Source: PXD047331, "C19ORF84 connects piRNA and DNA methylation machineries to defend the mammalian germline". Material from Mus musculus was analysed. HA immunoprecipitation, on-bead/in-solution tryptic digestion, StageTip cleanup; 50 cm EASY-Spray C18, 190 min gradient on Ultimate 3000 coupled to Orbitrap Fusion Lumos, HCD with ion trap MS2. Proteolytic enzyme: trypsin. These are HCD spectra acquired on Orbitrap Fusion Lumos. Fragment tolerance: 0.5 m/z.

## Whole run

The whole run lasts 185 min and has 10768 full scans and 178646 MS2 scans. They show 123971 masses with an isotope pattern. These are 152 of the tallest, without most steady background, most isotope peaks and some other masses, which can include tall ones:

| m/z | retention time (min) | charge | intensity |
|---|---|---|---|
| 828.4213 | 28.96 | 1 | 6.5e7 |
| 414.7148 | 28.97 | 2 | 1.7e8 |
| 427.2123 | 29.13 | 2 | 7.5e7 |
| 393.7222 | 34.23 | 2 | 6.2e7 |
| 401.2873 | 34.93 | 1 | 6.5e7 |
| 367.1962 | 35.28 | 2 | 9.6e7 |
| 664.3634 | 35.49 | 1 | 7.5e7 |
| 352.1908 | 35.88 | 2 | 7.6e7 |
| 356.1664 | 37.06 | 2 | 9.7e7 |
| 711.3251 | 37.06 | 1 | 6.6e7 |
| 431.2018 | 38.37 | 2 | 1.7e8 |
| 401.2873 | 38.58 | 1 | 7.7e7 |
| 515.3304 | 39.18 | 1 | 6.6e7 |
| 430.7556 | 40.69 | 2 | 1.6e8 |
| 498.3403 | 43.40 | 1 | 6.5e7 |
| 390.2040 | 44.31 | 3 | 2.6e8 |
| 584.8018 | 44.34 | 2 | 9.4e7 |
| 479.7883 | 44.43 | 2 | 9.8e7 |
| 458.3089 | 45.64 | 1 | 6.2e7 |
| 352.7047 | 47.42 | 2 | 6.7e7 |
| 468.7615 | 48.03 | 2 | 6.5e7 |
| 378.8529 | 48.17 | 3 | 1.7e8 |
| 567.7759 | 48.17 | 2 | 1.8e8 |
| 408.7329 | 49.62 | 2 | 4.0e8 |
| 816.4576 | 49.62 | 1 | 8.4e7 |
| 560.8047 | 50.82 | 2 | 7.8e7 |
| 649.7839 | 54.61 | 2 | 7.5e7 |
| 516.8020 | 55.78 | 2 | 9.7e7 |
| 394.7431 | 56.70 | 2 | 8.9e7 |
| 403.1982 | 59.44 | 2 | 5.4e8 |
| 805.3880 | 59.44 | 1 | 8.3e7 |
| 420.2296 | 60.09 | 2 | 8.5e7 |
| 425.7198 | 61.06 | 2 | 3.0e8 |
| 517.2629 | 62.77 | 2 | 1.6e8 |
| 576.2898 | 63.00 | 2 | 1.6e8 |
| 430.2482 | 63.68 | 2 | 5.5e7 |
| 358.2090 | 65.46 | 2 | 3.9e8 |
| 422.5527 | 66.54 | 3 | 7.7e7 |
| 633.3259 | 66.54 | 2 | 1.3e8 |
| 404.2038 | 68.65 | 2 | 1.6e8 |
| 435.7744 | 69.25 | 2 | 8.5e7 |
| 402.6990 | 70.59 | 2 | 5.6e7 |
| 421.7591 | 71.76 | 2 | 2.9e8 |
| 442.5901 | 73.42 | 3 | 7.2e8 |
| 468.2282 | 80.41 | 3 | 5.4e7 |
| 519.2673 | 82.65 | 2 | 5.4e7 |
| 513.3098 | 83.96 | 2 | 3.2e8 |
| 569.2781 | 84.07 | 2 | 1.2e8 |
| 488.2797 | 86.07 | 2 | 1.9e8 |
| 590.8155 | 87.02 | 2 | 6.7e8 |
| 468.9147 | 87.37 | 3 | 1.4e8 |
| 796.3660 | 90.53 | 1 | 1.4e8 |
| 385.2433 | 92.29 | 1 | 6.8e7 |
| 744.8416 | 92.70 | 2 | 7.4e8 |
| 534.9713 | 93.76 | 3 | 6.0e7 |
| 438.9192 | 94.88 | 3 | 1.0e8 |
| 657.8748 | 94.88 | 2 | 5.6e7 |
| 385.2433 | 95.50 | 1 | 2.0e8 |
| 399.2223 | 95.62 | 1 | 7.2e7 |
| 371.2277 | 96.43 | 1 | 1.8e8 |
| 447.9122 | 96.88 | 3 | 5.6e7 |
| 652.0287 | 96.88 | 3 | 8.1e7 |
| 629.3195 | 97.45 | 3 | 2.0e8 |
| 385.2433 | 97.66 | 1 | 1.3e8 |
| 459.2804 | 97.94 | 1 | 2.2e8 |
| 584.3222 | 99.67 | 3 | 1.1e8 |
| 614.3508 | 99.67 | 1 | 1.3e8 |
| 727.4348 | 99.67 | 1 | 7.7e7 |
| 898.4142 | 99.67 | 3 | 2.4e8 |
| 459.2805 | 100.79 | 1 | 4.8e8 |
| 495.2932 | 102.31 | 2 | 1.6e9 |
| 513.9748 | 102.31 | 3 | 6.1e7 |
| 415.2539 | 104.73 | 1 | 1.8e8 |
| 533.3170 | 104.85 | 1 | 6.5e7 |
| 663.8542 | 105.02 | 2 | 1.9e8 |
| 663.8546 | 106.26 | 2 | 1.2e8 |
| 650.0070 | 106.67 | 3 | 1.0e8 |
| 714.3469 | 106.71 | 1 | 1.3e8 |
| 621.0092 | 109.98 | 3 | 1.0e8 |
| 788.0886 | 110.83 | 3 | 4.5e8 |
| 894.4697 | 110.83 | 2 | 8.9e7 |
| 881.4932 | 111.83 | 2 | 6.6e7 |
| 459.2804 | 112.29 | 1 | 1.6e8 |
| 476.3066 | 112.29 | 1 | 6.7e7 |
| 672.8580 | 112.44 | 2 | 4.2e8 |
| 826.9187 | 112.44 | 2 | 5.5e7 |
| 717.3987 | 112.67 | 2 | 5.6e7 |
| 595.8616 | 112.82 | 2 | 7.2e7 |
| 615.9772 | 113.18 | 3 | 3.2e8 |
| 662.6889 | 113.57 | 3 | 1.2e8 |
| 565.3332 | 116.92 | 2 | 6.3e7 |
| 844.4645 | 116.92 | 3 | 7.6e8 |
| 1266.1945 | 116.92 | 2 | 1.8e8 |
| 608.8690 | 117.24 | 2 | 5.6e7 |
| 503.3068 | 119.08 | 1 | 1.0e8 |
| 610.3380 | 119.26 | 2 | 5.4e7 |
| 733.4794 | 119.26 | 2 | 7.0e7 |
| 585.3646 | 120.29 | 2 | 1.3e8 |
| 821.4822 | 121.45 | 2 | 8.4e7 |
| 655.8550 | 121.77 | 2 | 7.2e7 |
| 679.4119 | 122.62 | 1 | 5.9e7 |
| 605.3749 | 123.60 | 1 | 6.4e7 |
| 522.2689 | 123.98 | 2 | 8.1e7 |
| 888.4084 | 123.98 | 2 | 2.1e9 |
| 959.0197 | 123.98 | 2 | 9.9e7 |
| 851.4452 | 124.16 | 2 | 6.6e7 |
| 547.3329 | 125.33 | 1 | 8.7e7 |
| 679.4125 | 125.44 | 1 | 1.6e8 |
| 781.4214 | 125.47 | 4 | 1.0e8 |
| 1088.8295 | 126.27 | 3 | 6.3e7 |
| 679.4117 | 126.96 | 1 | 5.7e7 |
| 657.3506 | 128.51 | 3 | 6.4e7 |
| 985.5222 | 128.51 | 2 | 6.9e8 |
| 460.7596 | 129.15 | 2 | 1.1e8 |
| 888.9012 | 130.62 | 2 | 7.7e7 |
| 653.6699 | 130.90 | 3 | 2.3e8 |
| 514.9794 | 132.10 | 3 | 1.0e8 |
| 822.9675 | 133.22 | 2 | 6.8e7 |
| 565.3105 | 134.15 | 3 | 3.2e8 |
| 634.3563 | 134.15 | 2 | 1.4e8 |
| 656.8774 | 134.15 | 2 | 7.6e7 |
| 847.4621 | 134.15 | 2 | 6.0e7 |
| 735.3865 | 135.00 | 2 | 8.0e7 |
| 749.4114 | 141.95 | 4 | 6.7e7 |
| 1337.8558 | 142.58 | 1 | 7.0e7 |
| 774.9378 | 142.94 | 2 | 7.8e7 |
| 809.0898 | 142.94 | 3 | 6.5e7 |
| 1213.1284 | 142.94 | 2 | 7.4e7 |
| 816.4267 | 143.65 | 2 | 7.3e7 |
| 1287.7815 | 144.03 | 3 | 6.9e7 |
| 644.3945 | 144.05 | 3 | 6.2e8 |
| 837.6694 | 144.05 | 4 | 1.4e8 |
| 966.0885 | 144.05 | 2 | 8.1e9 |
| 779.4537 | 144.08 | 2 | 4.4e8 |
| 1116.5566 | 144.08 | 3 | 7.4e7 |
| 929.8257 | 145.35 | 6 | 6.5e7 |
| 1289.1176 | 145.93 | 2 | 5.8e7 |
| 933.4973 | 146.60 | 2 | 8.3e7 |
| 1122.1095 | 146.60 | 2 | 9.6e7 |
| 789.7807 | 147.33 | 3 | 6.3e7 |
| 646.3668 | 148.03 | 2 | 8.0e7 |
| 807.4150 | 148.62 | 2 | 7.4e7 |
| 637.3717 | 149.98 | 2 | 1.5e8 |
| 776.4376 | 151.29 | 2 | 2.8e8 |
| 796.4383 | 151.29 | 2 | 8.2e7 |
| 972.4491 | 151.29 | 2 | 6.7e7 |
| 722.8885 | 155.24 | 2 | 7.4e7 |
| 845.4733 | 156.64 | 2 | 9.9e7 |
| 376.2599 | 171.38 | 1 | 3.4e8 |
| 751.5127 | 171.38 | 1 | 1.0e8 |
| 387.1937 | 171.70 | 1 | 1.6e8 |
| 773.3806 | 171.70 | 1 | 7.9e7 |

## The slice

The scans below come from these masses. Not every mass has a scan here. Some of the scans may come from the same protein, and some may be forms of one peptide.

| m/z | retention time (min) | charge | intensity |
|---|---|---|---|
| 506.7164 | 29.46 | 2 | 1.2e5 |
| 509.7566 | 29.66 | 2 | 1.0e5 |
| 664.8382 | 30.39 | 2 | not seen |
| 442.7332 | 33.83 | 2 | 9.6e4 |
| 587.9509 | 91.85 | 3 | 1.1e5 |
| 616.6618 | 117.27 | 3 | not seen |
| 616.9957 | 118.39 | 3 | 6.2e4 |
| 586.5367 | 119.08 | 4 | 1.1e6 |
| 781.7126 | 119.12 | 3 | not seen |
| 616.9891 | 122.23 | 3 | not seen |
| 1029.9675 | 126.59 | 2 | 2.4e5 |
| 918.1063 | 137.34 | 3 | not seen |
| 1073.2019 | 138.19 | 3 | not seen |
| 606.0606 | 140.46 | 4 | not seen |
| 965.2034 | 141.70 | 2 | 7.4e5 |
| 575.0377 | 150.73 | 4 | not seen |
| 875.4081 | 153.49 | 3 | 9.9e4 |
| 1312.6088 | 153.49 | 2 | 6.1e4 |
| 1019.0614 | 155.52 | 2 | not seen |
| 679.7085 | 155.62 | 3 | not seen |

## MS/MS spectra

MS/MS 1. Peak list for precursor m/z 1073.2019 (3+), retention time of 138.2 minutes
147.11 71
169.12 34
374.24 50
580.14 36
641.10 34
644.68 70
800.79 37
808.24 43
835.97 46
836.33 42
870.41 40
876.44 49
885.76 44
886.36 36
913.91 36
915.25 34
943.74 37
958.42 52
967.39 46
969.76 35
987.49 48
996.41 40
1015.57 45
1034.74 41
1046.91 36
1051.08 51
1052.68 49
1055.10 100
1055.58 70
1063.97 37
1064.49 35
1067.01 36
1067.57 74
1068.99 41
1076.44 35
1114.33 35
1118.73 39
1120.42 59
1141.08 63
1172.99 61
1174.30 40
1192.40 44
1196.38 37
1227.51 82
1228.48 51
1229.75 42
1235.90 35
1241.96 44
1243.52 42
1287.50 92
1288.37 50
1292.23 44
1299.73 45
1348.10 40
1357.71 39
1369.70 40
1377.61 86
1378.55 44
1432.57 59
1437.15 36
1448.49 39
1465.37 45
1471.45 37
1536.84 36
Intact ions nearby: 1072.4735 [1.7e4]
Call: VDDEDKQHFIPFQAVAGENDFLQTVINK
P(correct): 90%
Explained peaks: {"y1": 147.11, "y3": 374.24, "y12": 1377.61, "y19++": 1052.68, "b8": 967.39, "b10": 1227.51, "b14++": 835.97, "b15++": 885.76, "b10 isotope": 1228.48, "y12 isotope": 1378.55}

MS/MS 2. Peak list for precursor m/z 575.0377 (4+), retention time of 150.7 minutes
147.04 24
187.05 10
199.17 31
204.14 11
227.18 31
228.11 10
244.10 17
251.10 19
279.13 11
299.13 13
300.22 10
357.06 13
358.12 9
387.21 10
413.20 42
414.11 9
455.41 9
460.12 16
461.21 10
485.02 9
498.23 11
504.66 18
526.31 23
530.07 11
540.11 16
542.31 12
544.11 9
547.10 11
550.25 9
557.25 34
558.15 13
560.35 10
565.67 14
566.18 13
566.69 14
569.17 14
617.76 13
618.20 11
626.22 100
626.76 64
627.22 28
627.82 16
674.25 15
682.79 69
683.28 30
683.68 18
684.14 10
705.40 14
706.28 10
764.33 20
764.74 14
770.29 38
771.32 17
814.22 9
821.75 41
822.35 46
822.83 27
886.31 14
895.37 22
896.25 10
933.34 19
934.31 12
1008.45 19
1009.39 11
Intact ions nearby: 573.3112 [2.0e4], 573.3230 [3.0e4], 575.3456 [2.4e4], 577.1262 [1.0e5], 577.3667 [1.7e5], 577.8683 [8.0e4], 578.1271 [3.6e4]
Call: ILADLEDYLNELW(+3.99)EDKEGK
P(correct): 90%
Explained peaks: {"y1": 147.04, "y2": 204.14, "y4": 461.21, "y6": 705.40, "y7": 895.37, "y8": 1008.45, "y9++": 569.17, "y10++": 626.22, "y11++": 682.79, "y12++": 764.33, "y13++": 822.35, "y14++": 886.31, "b2": 227.18, "b4": 413.20, "b5": 526.31, "b7": 770.29, "b8": 933.34, "y2-NH3": 187.05, "a2": 199.17, "b4 isotope": 414.11, "b7 isotope": 771.32, "y7 isotope": 896.25, "b8 isotope": 934.31, "y8 isotope": 1009.39}

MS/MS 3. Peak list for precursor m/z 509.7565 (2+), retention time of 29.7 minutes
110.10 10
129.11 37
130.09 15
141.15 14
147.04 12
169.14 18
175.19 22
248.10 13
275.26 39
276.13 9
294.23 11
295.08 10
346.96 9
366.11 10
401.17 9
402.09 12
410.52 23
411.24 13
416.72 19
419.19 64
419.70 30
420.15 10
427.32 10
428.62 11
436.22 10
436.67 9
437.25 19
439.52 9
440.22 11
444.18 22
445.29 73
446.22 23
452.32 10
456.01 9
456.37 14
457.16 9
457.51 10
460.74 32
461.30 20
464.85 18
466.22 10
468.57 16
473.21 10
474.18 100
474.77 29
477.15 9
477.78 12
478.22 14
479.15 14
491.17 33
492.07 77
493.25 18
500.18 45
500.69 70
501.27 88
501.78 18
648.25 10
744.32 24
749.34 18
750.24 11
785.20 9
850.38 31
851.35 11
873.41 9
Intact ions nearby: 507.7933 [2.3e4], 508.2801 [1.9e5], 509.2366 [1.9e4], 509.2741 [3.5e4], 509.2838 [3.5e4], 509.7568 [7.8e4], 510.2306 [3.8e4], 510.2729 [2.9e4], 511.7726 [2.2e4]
Call: APTTEEDKK
P(correct): 99%
Explained peaks: {"y1": 147.04, "y2": 275.26, "y5": 648.25, "y6": 749.34, "y7": 850.38, "y8++": 474.18, "b2": 169.14, "b5": 500.18, "b7": 744.32, "y1-H2O": 129.11, "a2": 141.15, "prec-H2O++": 500.69, "y6 isotope": 750.24, "y7 isotope": 851.35}

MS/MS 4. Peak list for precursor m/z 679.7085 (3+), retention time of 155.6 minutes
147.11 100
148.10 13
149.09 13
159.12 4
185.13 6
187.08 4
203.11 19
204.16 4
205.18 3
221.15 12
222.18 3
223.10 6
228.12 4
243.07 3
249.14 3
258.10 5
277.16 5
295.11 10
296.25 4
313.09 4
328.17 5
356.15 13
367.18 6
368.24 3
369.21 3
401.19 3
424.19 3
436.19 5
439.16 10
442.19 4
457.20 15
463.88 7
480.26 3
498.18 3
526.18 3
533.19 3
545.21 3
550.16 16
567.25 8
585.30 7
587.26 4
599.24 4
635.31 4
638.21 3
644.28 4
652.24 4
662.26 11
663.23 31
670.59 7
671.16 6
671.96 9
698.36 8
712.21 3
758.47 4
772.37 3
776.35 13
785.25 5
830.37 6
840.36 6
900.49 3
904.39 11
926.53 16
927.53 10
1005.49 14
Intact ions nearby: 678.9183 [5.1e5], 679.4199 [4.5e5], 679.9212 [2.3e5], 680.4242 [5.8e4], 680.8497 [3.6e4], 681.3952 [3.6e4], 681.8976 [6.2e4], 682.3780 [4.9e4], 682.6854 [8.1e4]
Call: M(+15.99)FTEFILNVPAGLLTVQK
P(correct): 90%
Explained peaks: {"y1": 147.11, "y7": 758.47, "y9": 926.53, "y9++": 463.88, "b2": 295.11, "b6": 785.25, "y2-NH3": 258.10, "y3-H2O": 356.15, "y4-H2O": 457.20, "b2-H2O": 277.16, "y9 isotope": 927.53}

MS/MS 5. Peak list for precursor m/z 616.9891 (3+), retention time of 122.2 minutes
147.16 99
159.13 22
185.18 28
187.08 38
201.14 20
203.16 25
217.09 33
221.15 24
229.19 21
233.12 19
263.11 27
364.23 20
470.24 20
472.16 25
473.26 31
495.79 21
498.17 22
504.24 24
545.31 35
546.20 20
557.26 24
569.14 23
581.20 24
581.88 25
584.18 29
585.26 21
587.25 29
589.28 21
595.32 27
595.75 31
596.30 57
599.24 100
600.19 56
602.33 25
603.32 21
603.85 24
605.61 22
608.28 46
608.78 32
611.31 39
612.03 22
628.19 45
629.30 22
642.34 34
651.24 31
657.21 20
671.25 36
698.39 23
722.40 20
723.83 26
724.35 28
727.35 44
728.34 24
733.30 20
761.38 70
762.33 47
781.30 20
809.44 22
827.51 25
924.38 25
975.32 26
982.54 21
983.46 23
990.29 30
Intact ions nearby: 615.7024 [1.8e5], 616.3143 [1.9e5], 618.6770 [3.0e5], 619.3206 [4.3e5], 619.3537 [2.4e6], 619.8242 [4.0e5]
Call: RPFGVAVM(+15.99)DVTDIIN(+0.98)GK
P(correct): 90%
Explained peaks: {"y1": 147.16, "y5": 545.31, "y7": 761.38, "y9": 975.32, "b3++": 201.14, "b5": 557.26, "b6": 628.19, "b7": 727.35, "b7++": 364.23, "b11++": 595.75, "b6 isotope": 629.30, "b7 isotope": 728.34}

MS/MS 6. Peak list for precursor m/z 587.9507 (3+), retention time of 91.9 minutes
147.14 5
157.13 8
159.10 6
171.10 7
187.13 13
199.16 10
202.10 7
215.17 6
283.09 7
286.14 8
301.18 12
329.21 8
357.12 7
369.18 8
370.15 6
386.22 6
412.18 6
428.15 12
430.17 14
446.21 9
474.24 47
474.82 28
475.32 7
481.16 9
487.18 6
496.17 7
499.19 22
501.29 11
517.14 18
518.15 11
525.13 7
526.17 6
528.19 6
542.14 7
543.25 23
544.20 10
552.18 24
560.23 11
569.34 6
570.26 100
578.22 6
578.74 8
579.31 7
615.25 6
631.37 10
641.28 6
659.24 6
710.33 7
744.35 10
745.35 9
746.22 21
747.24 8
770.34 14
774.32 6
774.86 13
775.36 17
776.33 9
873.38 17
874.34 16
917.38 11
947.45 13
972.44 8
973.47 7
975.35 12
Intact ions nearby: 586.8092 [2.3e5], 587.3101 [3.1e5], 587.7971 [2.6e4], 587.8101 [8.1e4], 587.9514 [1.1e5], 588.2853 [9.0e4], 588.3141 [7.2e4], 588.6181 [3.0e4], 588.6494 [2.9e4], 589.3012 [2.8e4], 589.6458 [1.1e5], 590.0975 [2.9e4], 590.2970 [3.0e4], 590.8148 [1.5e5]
Call: KNEGVIEFVSYSDM(+15.99)K
P(correct): 90%
Explained peaks: {"y1": 147.14, "y4": 496.17, "y5": 659.24, "y6": 746.22, "b5": 528.19, "b7": 770.34, "b8": 917.38, "b4-NH3": 412.18, "b10-H2O++": 543.25, "b10++ or y9-H2O++": 552.18, "y6 isotope": 747.24}

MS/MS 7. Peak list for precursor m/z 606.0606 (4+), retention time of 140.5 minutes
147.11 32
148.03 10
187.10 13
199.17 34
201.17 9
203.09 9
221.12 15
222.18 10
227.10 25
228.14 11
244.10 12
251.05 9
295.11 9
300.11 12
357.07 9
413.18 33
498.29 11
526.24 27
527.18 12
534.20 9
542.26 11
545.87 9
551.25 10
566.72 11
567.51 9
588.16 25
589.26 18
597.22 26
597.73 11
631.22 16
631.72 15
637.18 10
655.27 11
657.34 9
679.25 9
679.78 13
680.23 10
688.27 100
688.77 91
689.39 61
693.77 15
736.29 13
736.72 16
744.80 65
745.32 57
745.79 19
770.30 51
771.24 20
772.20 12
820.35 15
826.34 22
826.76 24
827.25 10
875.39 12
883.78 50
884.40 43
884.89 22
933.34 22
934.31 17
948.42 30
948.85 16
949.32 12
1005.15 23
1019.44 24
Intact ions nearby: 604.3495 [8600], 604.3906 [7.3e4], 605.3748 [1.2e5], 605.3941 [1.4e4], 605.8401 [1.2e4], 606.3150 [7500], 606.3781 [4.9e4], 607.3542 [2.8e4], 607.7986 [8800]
Relative to scan 2, the neutral mass is about 124.09 Da heavier. Shared peaks include scan 2's b2, b4, b5, b7, b8 and y1. Shifted by that mass, divided by the ion's charge: that scan's y7 to 1019.44 (y8 here), y9++ to 631.22 (y10++ here), y10++ to 688.27 (y11++ here), y11++ to 744.80 (y12++ here), y12++ to 826.34 (y13++ here).
Call: ILADLEDYLNELWEDKEGKK
P(correct): 99%
Explained peaks: {"y1": 147.11, "y5": 589.26, "y5++": 295.11, "y8": 1019.44, "y9++": 566.72, "y10++": 631.22, "y11++": 688.27, "y12++": 744.80, "y13++": 826.34, "y14++": 883.78, "y15++": 948.42, "y16++": 1005.15, "b2": 227.10, "b4": 413.18, "b5": 526.24, "b6": 655.27, "b7": 770.30, "b8": 933.34, "a2": 199.17, "a5": 498.29, "b5 isotope": 527.18, "b7 isotope": 771.24, "b8 isotope": 934.31}

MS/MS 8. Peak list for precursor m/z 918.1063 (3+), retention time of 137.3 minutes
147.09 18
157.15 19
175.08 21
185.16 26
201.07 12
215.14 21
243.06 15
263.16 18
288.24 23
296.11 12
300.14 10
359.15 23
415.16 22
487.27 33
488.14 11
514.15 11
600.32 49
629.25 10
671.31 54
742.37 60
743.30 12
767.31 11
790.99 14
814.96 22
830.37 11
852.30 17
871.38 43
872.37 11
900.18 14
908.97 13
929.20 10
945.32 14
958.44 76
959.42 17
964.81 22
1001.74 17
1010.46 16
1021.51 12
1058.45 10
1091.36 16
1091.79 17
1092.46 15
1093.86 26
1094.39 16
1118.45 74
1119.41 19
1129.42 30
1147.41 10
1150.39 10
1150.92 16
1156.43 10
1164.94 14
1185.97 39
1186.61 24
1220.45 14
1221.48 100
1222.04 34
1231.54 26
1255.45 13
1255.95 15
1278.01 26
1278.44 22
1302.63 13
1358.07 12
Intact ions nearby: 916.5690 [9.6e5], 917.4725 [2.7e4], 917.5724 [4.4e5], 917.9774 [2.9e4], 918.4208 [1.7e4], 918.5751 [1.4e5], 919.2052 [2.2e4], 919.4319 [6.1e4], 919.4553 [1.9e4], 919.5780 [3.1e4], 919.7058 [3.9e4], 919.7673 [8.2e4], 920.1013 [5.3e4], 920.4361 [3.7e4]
Call: ELAEQYETEM(+15.99)FDYEQLSELLKK
P(correct): 99%
Explained peaks: {"y16++": 1010.46, "y17++": 1091.79, "y19++": 1220.45, "y20++": 1255.95, "b8": 964.81, "b9": 1093.86}

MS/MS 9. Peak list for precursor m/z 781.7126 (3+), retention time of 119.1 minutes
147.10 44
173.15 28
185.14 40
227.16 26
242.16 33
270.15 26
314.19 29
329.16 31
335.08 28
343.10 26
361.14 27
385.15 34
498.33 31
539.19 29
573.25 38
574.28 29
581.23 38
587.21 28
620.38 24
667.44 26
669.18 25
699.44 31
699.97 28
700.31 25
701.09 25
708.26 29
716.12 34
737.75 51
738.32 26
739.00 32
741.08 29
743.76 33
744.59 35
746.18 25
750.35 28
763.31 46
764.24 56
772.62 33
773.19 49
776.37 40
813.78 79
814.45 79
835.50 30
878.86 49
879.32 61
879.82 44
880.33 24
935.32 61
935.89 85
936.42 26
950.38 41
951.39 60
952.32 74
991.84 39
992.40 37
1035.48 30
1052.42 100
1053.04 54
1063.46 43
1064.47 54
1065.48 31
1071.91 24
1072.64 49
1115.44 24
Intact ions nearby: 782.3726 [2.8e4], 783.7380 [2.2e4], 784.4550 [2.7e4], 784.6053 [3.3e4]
Call: LSC(+57.02)LIEIVHSDLFTQHDC(+57.02)R
P(correct): 99%
Explained peaks: {"y2": 335.08, "y11++": 708.26, "y13++": 814.45, "y15++": 935.89, "y16++": 991.84, "y17++": 1071.91, "y18++": 1115.44, "b3": 361.14, "b13++": 764.24, "b3-H2O": 343.10, "a2": 173.15, "y4 or b5": 587.21, "y14++ or b15++": 878.86}

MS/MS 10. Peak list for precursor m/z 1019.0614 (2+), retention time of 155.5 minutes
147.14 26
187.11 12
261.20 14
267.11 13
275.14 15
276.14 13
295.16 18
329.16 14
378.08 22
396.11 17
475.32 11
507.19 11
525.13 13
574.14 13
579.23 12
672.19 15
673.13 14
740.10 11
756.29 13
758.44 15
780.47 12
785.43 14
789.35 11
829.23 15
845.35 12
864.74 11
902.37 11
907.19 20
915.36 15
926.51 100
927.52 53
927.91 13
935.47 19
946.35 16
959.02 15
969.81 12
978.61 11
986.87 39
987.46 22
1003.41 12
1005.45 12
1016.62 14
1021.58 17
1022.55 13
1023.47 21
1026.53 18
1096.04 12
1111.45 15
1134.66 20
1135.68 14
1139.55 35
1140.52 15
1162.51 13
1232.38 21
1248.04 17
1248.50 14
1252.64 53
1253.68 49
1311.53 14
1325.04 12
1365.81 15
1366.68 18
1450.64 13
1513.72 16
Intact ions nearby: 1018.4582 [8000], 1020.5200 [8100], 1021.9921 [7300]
Same neutral mass as scan 4, in a different charge state and at about the same time. Recurring here: that scan's b2, b6, y1, y7 and y9.
Call: M(+15.99)FTEFILNVPAGLLTVQK
P(correct): 99%
Explained peaks: {"y1": 147.14, "y2": 275.14, "y4": 475.32, "y7": 758.44, "y8": 829.23, "y9": 926.51, "y11": 1139.55, "y12": 1252.64, "y13": 1365.81, "b2": 295.16, "b3": 396.11, "b4": 525.13, "b5": 672.19, "b6": 785.43, "b9": 1111.45, "b3-H2O": 378.08, "b4-H2O": 507.19, "a2": 267.11, "y9 isotope": 927.52, "y11 isotope": 1140.52, "y12 isotope": 1253.68}

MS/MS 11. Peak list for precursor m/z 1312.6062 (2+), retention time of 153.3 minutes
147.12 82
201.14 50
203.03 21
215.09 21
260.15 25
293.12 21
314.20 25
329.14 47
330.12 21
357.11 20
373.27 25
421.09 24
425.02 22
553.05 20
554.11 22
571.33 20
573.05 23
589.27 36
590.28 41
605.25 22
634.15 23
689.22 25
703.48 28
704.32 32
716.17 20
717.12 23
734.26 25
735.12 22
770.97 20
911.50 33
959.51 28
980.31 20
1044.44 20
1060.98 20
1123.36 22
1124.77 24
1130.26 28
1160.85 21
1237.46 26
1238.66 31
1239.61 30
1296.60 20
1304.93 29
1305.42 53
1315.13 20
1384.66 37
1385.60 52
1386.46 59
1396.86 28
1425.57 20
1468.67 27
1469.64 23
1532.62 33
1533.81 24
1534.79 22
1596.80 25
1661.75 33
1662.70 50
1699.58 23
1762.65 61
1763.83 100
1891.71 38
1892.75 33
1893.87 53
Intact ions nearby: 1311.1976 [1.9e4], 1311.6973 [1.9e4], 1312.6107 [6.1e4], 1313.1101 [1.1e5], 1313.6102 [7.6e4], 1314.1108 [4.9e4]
Call: ELAEQYETEM(+15.99)FDYEQLSELLK
P(correct): 99%
Explained peaks: {"y1": 147.12, "y2": 260.15, "y3": 373.27, "y5": 589.27, "y8": 959.51, "y10": 1237.46, "y11": 1384.66, "b3": 314.20, "b5": 571.33, "b6": 734.26, "b4-H2O": 425.02, "b5-H2O": 553.05, "b5-NH3": 554.11, "b6-H2O": 716.17, "b6-NH3": 717.12, "a2": 215.09}

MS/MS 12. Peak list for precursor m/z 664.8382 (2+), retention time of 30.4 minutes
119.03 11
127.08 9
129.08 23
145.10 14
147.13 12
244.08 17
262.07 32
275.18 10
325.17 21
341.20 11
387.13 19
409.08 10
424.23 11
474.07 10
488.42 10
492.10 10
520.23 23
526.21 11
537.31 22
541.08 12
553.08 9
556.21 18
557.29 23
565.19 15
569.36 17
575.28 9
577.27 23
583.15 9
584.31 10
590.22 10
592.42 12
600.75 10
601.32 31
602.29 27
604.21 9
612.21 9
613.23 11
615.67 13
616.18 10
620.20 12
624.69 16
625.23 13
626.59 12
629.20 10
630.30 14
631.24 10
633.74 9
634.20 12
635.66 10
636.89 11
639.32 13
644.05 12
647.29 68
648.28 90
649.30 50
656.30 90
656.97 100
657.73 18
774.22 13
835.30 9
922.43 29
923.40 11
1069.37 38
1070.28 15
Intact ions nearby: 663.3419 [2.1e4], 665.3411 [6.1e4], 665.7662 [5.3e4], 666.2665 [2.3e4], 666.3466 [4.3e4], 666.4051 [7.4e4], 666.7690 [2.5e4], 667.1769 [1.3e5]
Call: unassigned

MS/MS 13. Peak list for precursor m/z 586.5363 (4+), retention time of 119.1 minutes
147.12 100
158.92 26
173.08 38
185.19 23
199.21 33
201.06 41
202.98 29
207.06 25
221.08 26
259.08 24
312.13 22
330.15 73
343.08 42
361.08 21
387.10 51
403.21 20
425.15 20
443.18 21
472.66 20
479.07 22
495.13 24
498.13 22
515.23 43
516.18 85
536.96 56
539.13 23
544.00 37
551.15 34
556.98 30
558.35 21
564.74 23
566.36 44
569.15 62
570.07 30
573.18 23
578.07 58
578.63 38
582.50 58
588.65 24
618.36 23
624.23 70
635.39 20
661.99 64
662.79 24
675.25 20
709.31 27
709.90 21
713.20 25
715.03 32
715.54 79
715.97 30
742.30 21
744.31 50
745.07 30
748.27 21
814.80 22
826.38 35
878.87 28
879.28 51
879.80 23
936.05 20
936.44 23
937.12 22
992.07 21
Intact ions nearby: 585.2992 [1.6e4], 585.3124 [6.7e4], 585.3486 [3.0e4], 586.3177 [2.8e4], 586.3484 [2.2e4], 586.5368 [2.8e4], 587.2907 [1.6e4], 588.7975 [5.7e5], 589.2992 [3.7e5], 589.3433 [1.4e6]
Call: LSC(+57.02)LIEIVHSDLFTQHDC(+57.02)R
P(correct): 95%
Explained peaks: {"y11+++": 472.66, "y15+++": 624.23, "y16++": 992.07, "y16+++": 661.99, "y18+++": 744.31, "b2": 201.06, "b3": 361.08, "b3-H2O": 343.08, "a2": 173.08, "y5 or y17+++": 715.03, "b14++ or y13++": 814.80, "y14++ or b15++": 878.87}

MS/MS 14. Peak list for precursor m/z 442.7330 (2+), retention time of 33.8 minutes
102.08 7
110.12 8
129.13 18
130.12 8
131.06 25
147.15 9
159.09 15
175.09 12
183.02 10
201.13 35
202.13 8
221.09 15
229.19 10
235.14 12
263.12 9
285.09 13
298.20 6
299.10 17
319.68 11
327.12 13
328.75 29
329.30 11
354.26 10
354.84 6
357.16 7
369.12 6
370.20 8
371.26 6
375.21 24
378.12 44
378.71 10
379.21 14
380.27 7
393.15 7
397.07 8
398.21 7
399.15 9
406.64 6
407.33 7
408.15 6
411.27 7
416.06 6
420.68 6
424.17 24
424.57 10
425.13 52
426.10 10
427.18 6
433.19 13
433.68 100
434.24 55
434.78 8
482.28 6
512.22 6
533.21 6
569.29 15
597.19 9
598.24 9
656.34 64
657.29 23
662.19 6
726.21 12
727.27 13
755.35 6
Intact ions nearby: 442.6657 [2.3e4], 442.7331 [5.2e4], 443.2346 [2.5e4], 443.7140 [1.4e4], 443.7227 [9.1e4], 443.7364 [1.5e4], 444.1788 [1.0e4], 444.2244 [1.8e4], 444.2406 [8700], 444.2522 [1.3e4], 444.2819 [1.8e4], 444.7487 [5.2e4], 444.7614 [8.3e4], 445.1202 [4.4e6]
Call: EVSGHTVR
P(correct): 99%
Explained peaks: {"y1": 175.09, "y3": 375.21, "y4": 512.22, "y5": 569.29, "y5++": 285.09, "y6": 656.34, "y6++": 328.75, "y7": 755.35, "y7++": 378.12, "b2": 229.19, "y3-H2O": 357.16, "b3-H2O": 298.20, "a1": 102.08, "a2": 201.13, "a5": 482.28, "prec-H2O++": 433.68, "immonium H": 110.12, "y6 isotope": 657.29}

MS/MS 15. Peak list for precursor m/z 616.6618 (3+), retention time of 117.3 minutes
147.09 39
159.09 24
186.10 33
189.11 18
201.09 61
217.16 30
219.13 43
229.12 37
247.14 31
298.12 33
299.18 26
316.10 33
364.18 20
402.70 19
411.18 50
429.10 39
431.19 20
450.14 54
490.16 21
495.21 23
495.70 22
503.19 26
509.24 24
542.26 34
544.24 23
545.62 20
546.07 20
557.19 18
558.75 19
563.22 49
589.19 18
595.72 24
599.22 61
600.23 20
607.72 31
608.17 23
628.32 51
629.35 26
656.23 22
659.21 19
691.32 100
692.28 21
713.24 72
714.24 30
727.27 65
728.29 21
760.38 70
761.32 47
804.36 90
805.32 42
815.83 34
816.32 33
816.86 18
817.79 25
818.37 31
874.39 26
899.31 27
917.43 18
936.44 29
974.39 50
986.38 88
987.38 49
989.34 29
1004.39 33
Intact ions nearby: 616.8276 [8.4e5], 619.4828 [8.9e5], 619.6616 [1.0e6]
Against scan 5, this peptide measures about 0.98 Da lighter. Recurring here: that scan's b3++, b5, b6, b7, b7++, b11++ and y1.
Call: RPFGVAVM(+15.99)DVTDIINGK
P(correct): 99%
Explained peaks: {"y1": 147.09, "y4": 431.19, "y5": 544.24, "y6": 659.21, "y7": 760.38, "y9": 974.39, "b3++": 201.09, "b5": 557.19, "b6": 628.32, "b7": 727.27, "b7++": 364.18, "b8": 874.39, "b9": 989.34, "b9++": 495.21, "b11++": 595.72, "y2-H2O": 186.10, "b6 isotope": 629.35, "b7 isotope": 728.29}

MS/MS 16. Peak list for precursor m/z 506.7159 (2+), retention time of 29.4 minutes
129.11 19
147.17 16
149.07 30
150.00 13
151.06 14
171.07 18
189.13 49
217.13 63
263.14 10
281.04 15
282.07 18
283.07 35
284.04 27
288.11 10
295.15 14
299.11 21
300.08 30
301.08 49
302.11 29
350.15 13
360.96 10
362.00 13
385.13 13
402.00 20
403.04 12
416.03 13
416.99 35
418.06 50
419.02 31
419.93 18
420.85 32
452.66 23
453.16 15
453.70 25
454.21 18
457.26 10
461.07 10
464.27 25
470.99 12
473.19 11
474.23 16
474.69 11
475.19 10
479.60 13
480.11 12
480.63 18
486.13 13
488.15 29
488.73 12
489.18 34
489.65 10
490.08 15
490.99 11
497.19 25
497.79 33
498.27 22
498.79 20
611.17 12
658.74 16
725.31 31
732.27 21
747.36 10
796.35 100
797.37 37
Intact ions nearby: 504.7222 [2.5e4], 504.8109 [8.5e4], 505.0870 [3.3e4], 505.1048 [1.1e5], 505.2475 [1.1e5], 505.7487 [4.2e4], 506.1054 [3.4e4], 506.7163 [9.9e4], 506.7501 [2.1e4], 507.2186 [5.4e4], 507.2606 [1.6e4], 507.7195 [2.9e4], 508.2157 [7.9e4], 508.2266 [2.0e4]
Call: SEANM(+15.99)STEK
P(correct): 98%
Explained peaks: {"y1": 147.17, "y4": 464.27, "y5": 611.17, "y6": 725.31, "y7": 796.35, "b2": 217.13, "b3": 288.11, "y1-H2O": 129.11, "b4-NH3": 385.13, "a2": 189.13, "prec-H2O++": 497.79, "y7 isotope": 797.37}

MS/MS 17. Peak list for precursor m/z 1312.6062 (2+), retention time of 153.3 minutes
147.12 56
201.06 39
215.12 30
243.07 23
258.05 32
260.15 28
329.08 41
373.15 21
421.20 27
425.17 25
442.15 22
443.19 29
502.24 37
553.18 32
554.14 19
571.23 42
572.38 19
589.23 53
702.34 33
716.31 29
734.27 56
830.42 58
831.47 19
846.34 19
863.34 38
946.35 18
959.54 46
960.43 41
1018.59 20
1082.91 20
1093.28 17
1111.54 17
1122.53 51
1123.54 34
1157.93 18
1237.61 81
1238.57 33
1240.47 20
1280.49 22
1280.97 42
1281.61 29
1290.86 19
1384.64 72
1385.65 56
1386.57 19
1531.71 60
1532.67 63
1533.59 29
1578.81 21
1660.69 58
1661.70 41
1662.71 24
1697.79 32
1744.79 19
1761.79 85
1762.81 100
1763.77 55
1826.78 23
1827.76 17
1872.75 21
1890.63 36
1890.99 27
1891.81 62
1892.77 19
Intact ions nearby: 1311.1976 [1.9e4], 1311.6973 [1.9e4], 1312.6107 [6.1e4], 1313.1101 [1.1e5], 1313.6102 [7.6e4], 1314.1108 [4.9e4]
Same precursor as scan 11 and at about the same time. Recurring here: that scan's b6, y1, y2, y3, y5, y8, y10 and y11.
Call: ELAEQYETEM(+15.99)FDYEQLSELLK
P(correct): 99%
Explained peaks: {"y1": 147.12, "y2": 260.15, "y3": 373.15, "y4": 502.24, "y5": 589.23, "y6": 702.34, "y7": 830.42, "y8": 959.54, "y9": 1122.53, "y10": 1237.61, "y11": 1384.64, "y12": 1531.71, "y13": 1660.69, "y14": 1761.79, "y15": 1890.63, "b2": 243.07, "b4": 443.19, "b5": 571.23, "b6": 734.27, "b7": 863.34, "b9": 1093.28, "b10": 1240.47, "y14-NH3": 1744.79, "y15-H2O": 1872.75, "y16-H2O++": 1018.59, "b4-H2O": 425.17, "b5-H2O": 553.18, "b6-H2O": 716.31, "b7-NH3": 846.34, "b8-H2O": 946.35, "a2": 215.12, "b5 isotope": 572.38, "y7 isotope": 831.47, "y9 isotope": 1123.54, "y10 isotope": 1238.57, "y11 isotope": 1385.65, "y12 isotope": 1532.67, "y13 isotope": 1661.70, "y14 isotope": 1762.81}

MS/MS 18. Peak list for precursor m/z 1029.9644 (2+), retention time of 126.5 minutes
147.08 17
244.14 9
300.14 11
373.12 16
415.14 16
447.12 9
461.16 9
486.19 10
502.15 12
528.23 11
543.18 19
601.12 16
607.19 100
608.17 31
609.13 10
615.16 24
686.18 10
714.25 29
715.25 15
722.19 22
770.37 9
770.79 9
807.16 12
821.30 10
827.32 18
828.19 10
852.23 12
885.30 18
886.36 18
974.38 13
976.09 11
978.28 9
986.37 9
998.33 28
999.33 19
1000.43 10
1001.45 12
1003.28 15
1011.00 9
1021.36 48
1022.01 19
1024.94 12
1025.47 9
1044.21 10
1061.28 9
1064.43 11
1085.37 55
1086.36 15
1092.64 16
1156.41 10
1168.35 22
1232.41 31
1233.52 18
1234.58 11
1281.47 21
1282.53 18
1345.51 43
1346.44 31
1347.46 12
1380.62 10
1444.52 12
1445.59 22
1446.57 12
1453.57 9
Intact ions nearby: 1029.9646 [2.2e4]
Call: IGEDAEVLM(+15.99)SLYDPM(+15.99)ESK
P(correct): 99%
Explained peaks: {"y1": 147.08, "y5": 607.19, "y6": 722.19, "y7": 885.30, "y8": 998.33, "y9": 1085.37, "y9++": 543.18, "y10": 1232.41, "y11": 1345.51, "y12": 1444.52, "b3": 300.14, "b4": 415.14, "b5": 486.19, "b6": 615.16, "b7": 714.25, "b8": 827.32, "b9": 974.38, "b10": 1061.28, "b11-H2O": 1156.41, "a7": 686.18, "prec-H2O++": 1021.36, "y5 isotope": 608.17, "b7 isotope": 715.25, "b8 isotope": 828.19, "y8 isotope": 999.33, "y9 isotope": 1086.36, "y10 isotope": 1233.52, "y11 isotope": 1346.44}

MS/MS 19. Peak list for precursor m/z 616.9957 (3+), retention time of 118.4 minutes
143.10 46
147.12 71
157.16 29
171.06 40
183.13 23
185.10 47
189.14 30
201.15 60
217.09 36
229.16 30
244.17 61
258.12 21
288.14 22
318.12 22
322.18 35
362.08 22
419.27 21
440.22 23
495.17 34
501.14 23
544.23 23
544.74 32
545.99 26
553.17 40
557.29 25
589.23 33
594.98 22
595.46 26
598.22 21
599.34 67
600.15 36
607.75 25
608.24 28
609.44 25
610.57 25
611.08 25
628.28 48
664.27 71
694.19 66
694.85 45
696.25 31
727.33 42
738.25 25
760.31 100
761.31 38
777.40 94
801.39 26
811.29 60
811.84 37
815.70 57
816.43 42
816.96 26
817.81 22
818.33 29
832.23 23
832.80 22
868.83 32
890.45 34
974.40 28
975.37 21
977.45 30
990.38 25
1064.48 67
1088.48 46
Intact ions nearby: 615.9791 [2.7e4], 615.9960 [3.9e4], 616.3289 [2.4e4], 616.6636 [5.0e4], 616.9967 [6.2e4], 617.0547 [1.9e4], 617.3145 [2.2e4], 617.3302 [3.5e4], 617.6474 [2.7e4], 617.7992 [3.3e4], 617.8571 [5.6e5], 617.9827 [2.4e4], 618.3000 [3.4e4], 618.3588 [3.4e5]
Call: RPFGVAVM(+15.99)DVTDIINGK at M+1
P(correct): 99%
Explained peaks: {"y1": 147.12, "y3": 318.12, "y5": 544.23, "y7": 760.31, "y9": 974.40, "y13++": 696.25, "b3++": 201.15, "b5": 557.29, "b6": 628.28, "b7": 727.33, "b9++": 495.17, "b10": 1088.48, "b10++": 544.74, "b11++": 595.46, "b4-H2O": 440.22, "y7 isotope": 761.31, "y9 isotope": 975.37}

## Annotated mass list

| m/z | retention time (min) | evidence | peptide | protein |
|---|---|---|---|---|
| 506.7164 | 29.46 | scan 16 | SEANM(+15.99)STEK | Sltm |
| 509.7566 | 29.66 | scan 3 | APTTEEDKK | Eif3c |
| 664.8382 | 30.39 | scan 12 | not assigned | - |
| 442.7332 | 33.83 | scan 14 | EVSGHTVR | Sltm |
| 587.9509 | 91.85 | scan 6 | KNEGVIEFVSYSDM(+15.99)K | Srsf4 |
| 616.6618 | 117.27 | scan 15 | RPFGVAVM(+15.99)DVTDIINGK | Dock1 |
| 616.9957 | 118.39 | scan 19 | RPFGVAVM(+15.99)DVTDIINGK at M+1 | Dock1 |
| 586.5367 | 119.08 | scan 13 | LSC(+57.02)LIEIVHSDLFTQHDC(+57.02)R | Dock1 |
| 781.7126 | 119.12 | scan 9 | LSC(+57.02)LIEIVHSDLFTQHDC(+57.02)R | Dock1 |
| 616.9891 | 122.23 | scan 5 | RPFGVAVM(+15.99)DVTDIIN(+0.98)GK | Dock1 |
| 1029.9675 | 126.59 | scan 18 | IGEDAEVLM(+15.99)SLYDPM(+15.99)ESK | Dock1 |
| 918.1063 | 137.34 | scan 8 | ELAEQYETEM(+15.99)FDYEQLSELLKK | Dock1 |
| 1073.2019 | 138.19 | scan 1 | VDDEDKQHFIPFQAVAGENDFLQTVINK | Dock1 |
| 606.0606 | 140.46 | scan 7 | ILADLEDYLNELWEDKEGKK | Eif3c |
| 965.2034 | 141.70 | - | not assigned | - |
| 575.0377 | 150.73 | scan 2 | ILADLEDYLNELW(+3.99)EDKEGK | Eif3c |
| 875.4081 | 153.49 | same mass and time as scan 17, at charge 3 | ELAEQYETEM(+15.99)FDYEQLSELLK | Dock1 |
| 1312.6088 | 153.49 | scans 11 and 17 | ELAEQYETEM(+15.99)FDYEQLSELLK | Dock1 |
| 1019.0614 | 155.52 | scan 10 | M(+15.99)FTEFILNVPAGLLTVQK | Dock1 |
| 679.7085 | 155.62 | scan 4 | M(+15.99)FTEFILNVPAGLLTVQK | Dock1 |

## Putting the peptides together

- Scans 1, 4, 5, 8, 9, 10, 11, 13, 15, 17, 18 and 19: 7 peptides of Dedicator of cytokinesis protein 1 (Dock1, Q8BUR4). These scans cover residues 236-253, 323-367, 820-856 and 1299-1320 of its 1865 residues.
- Scans 2, 3 and 7: 3 peptides of Eukaryotic translation initiation factor 3 subunit C (Eif3c, Q8R1B4). These scans cover residues 109-128 and 258-266 of its 911 residues.
- Scans 14 and 16: 2 peptides of SAFB-like transcription modulator (Sltm, Q8CH25). These scans cover residues 882-890 and 904-911 of its 1031 residues.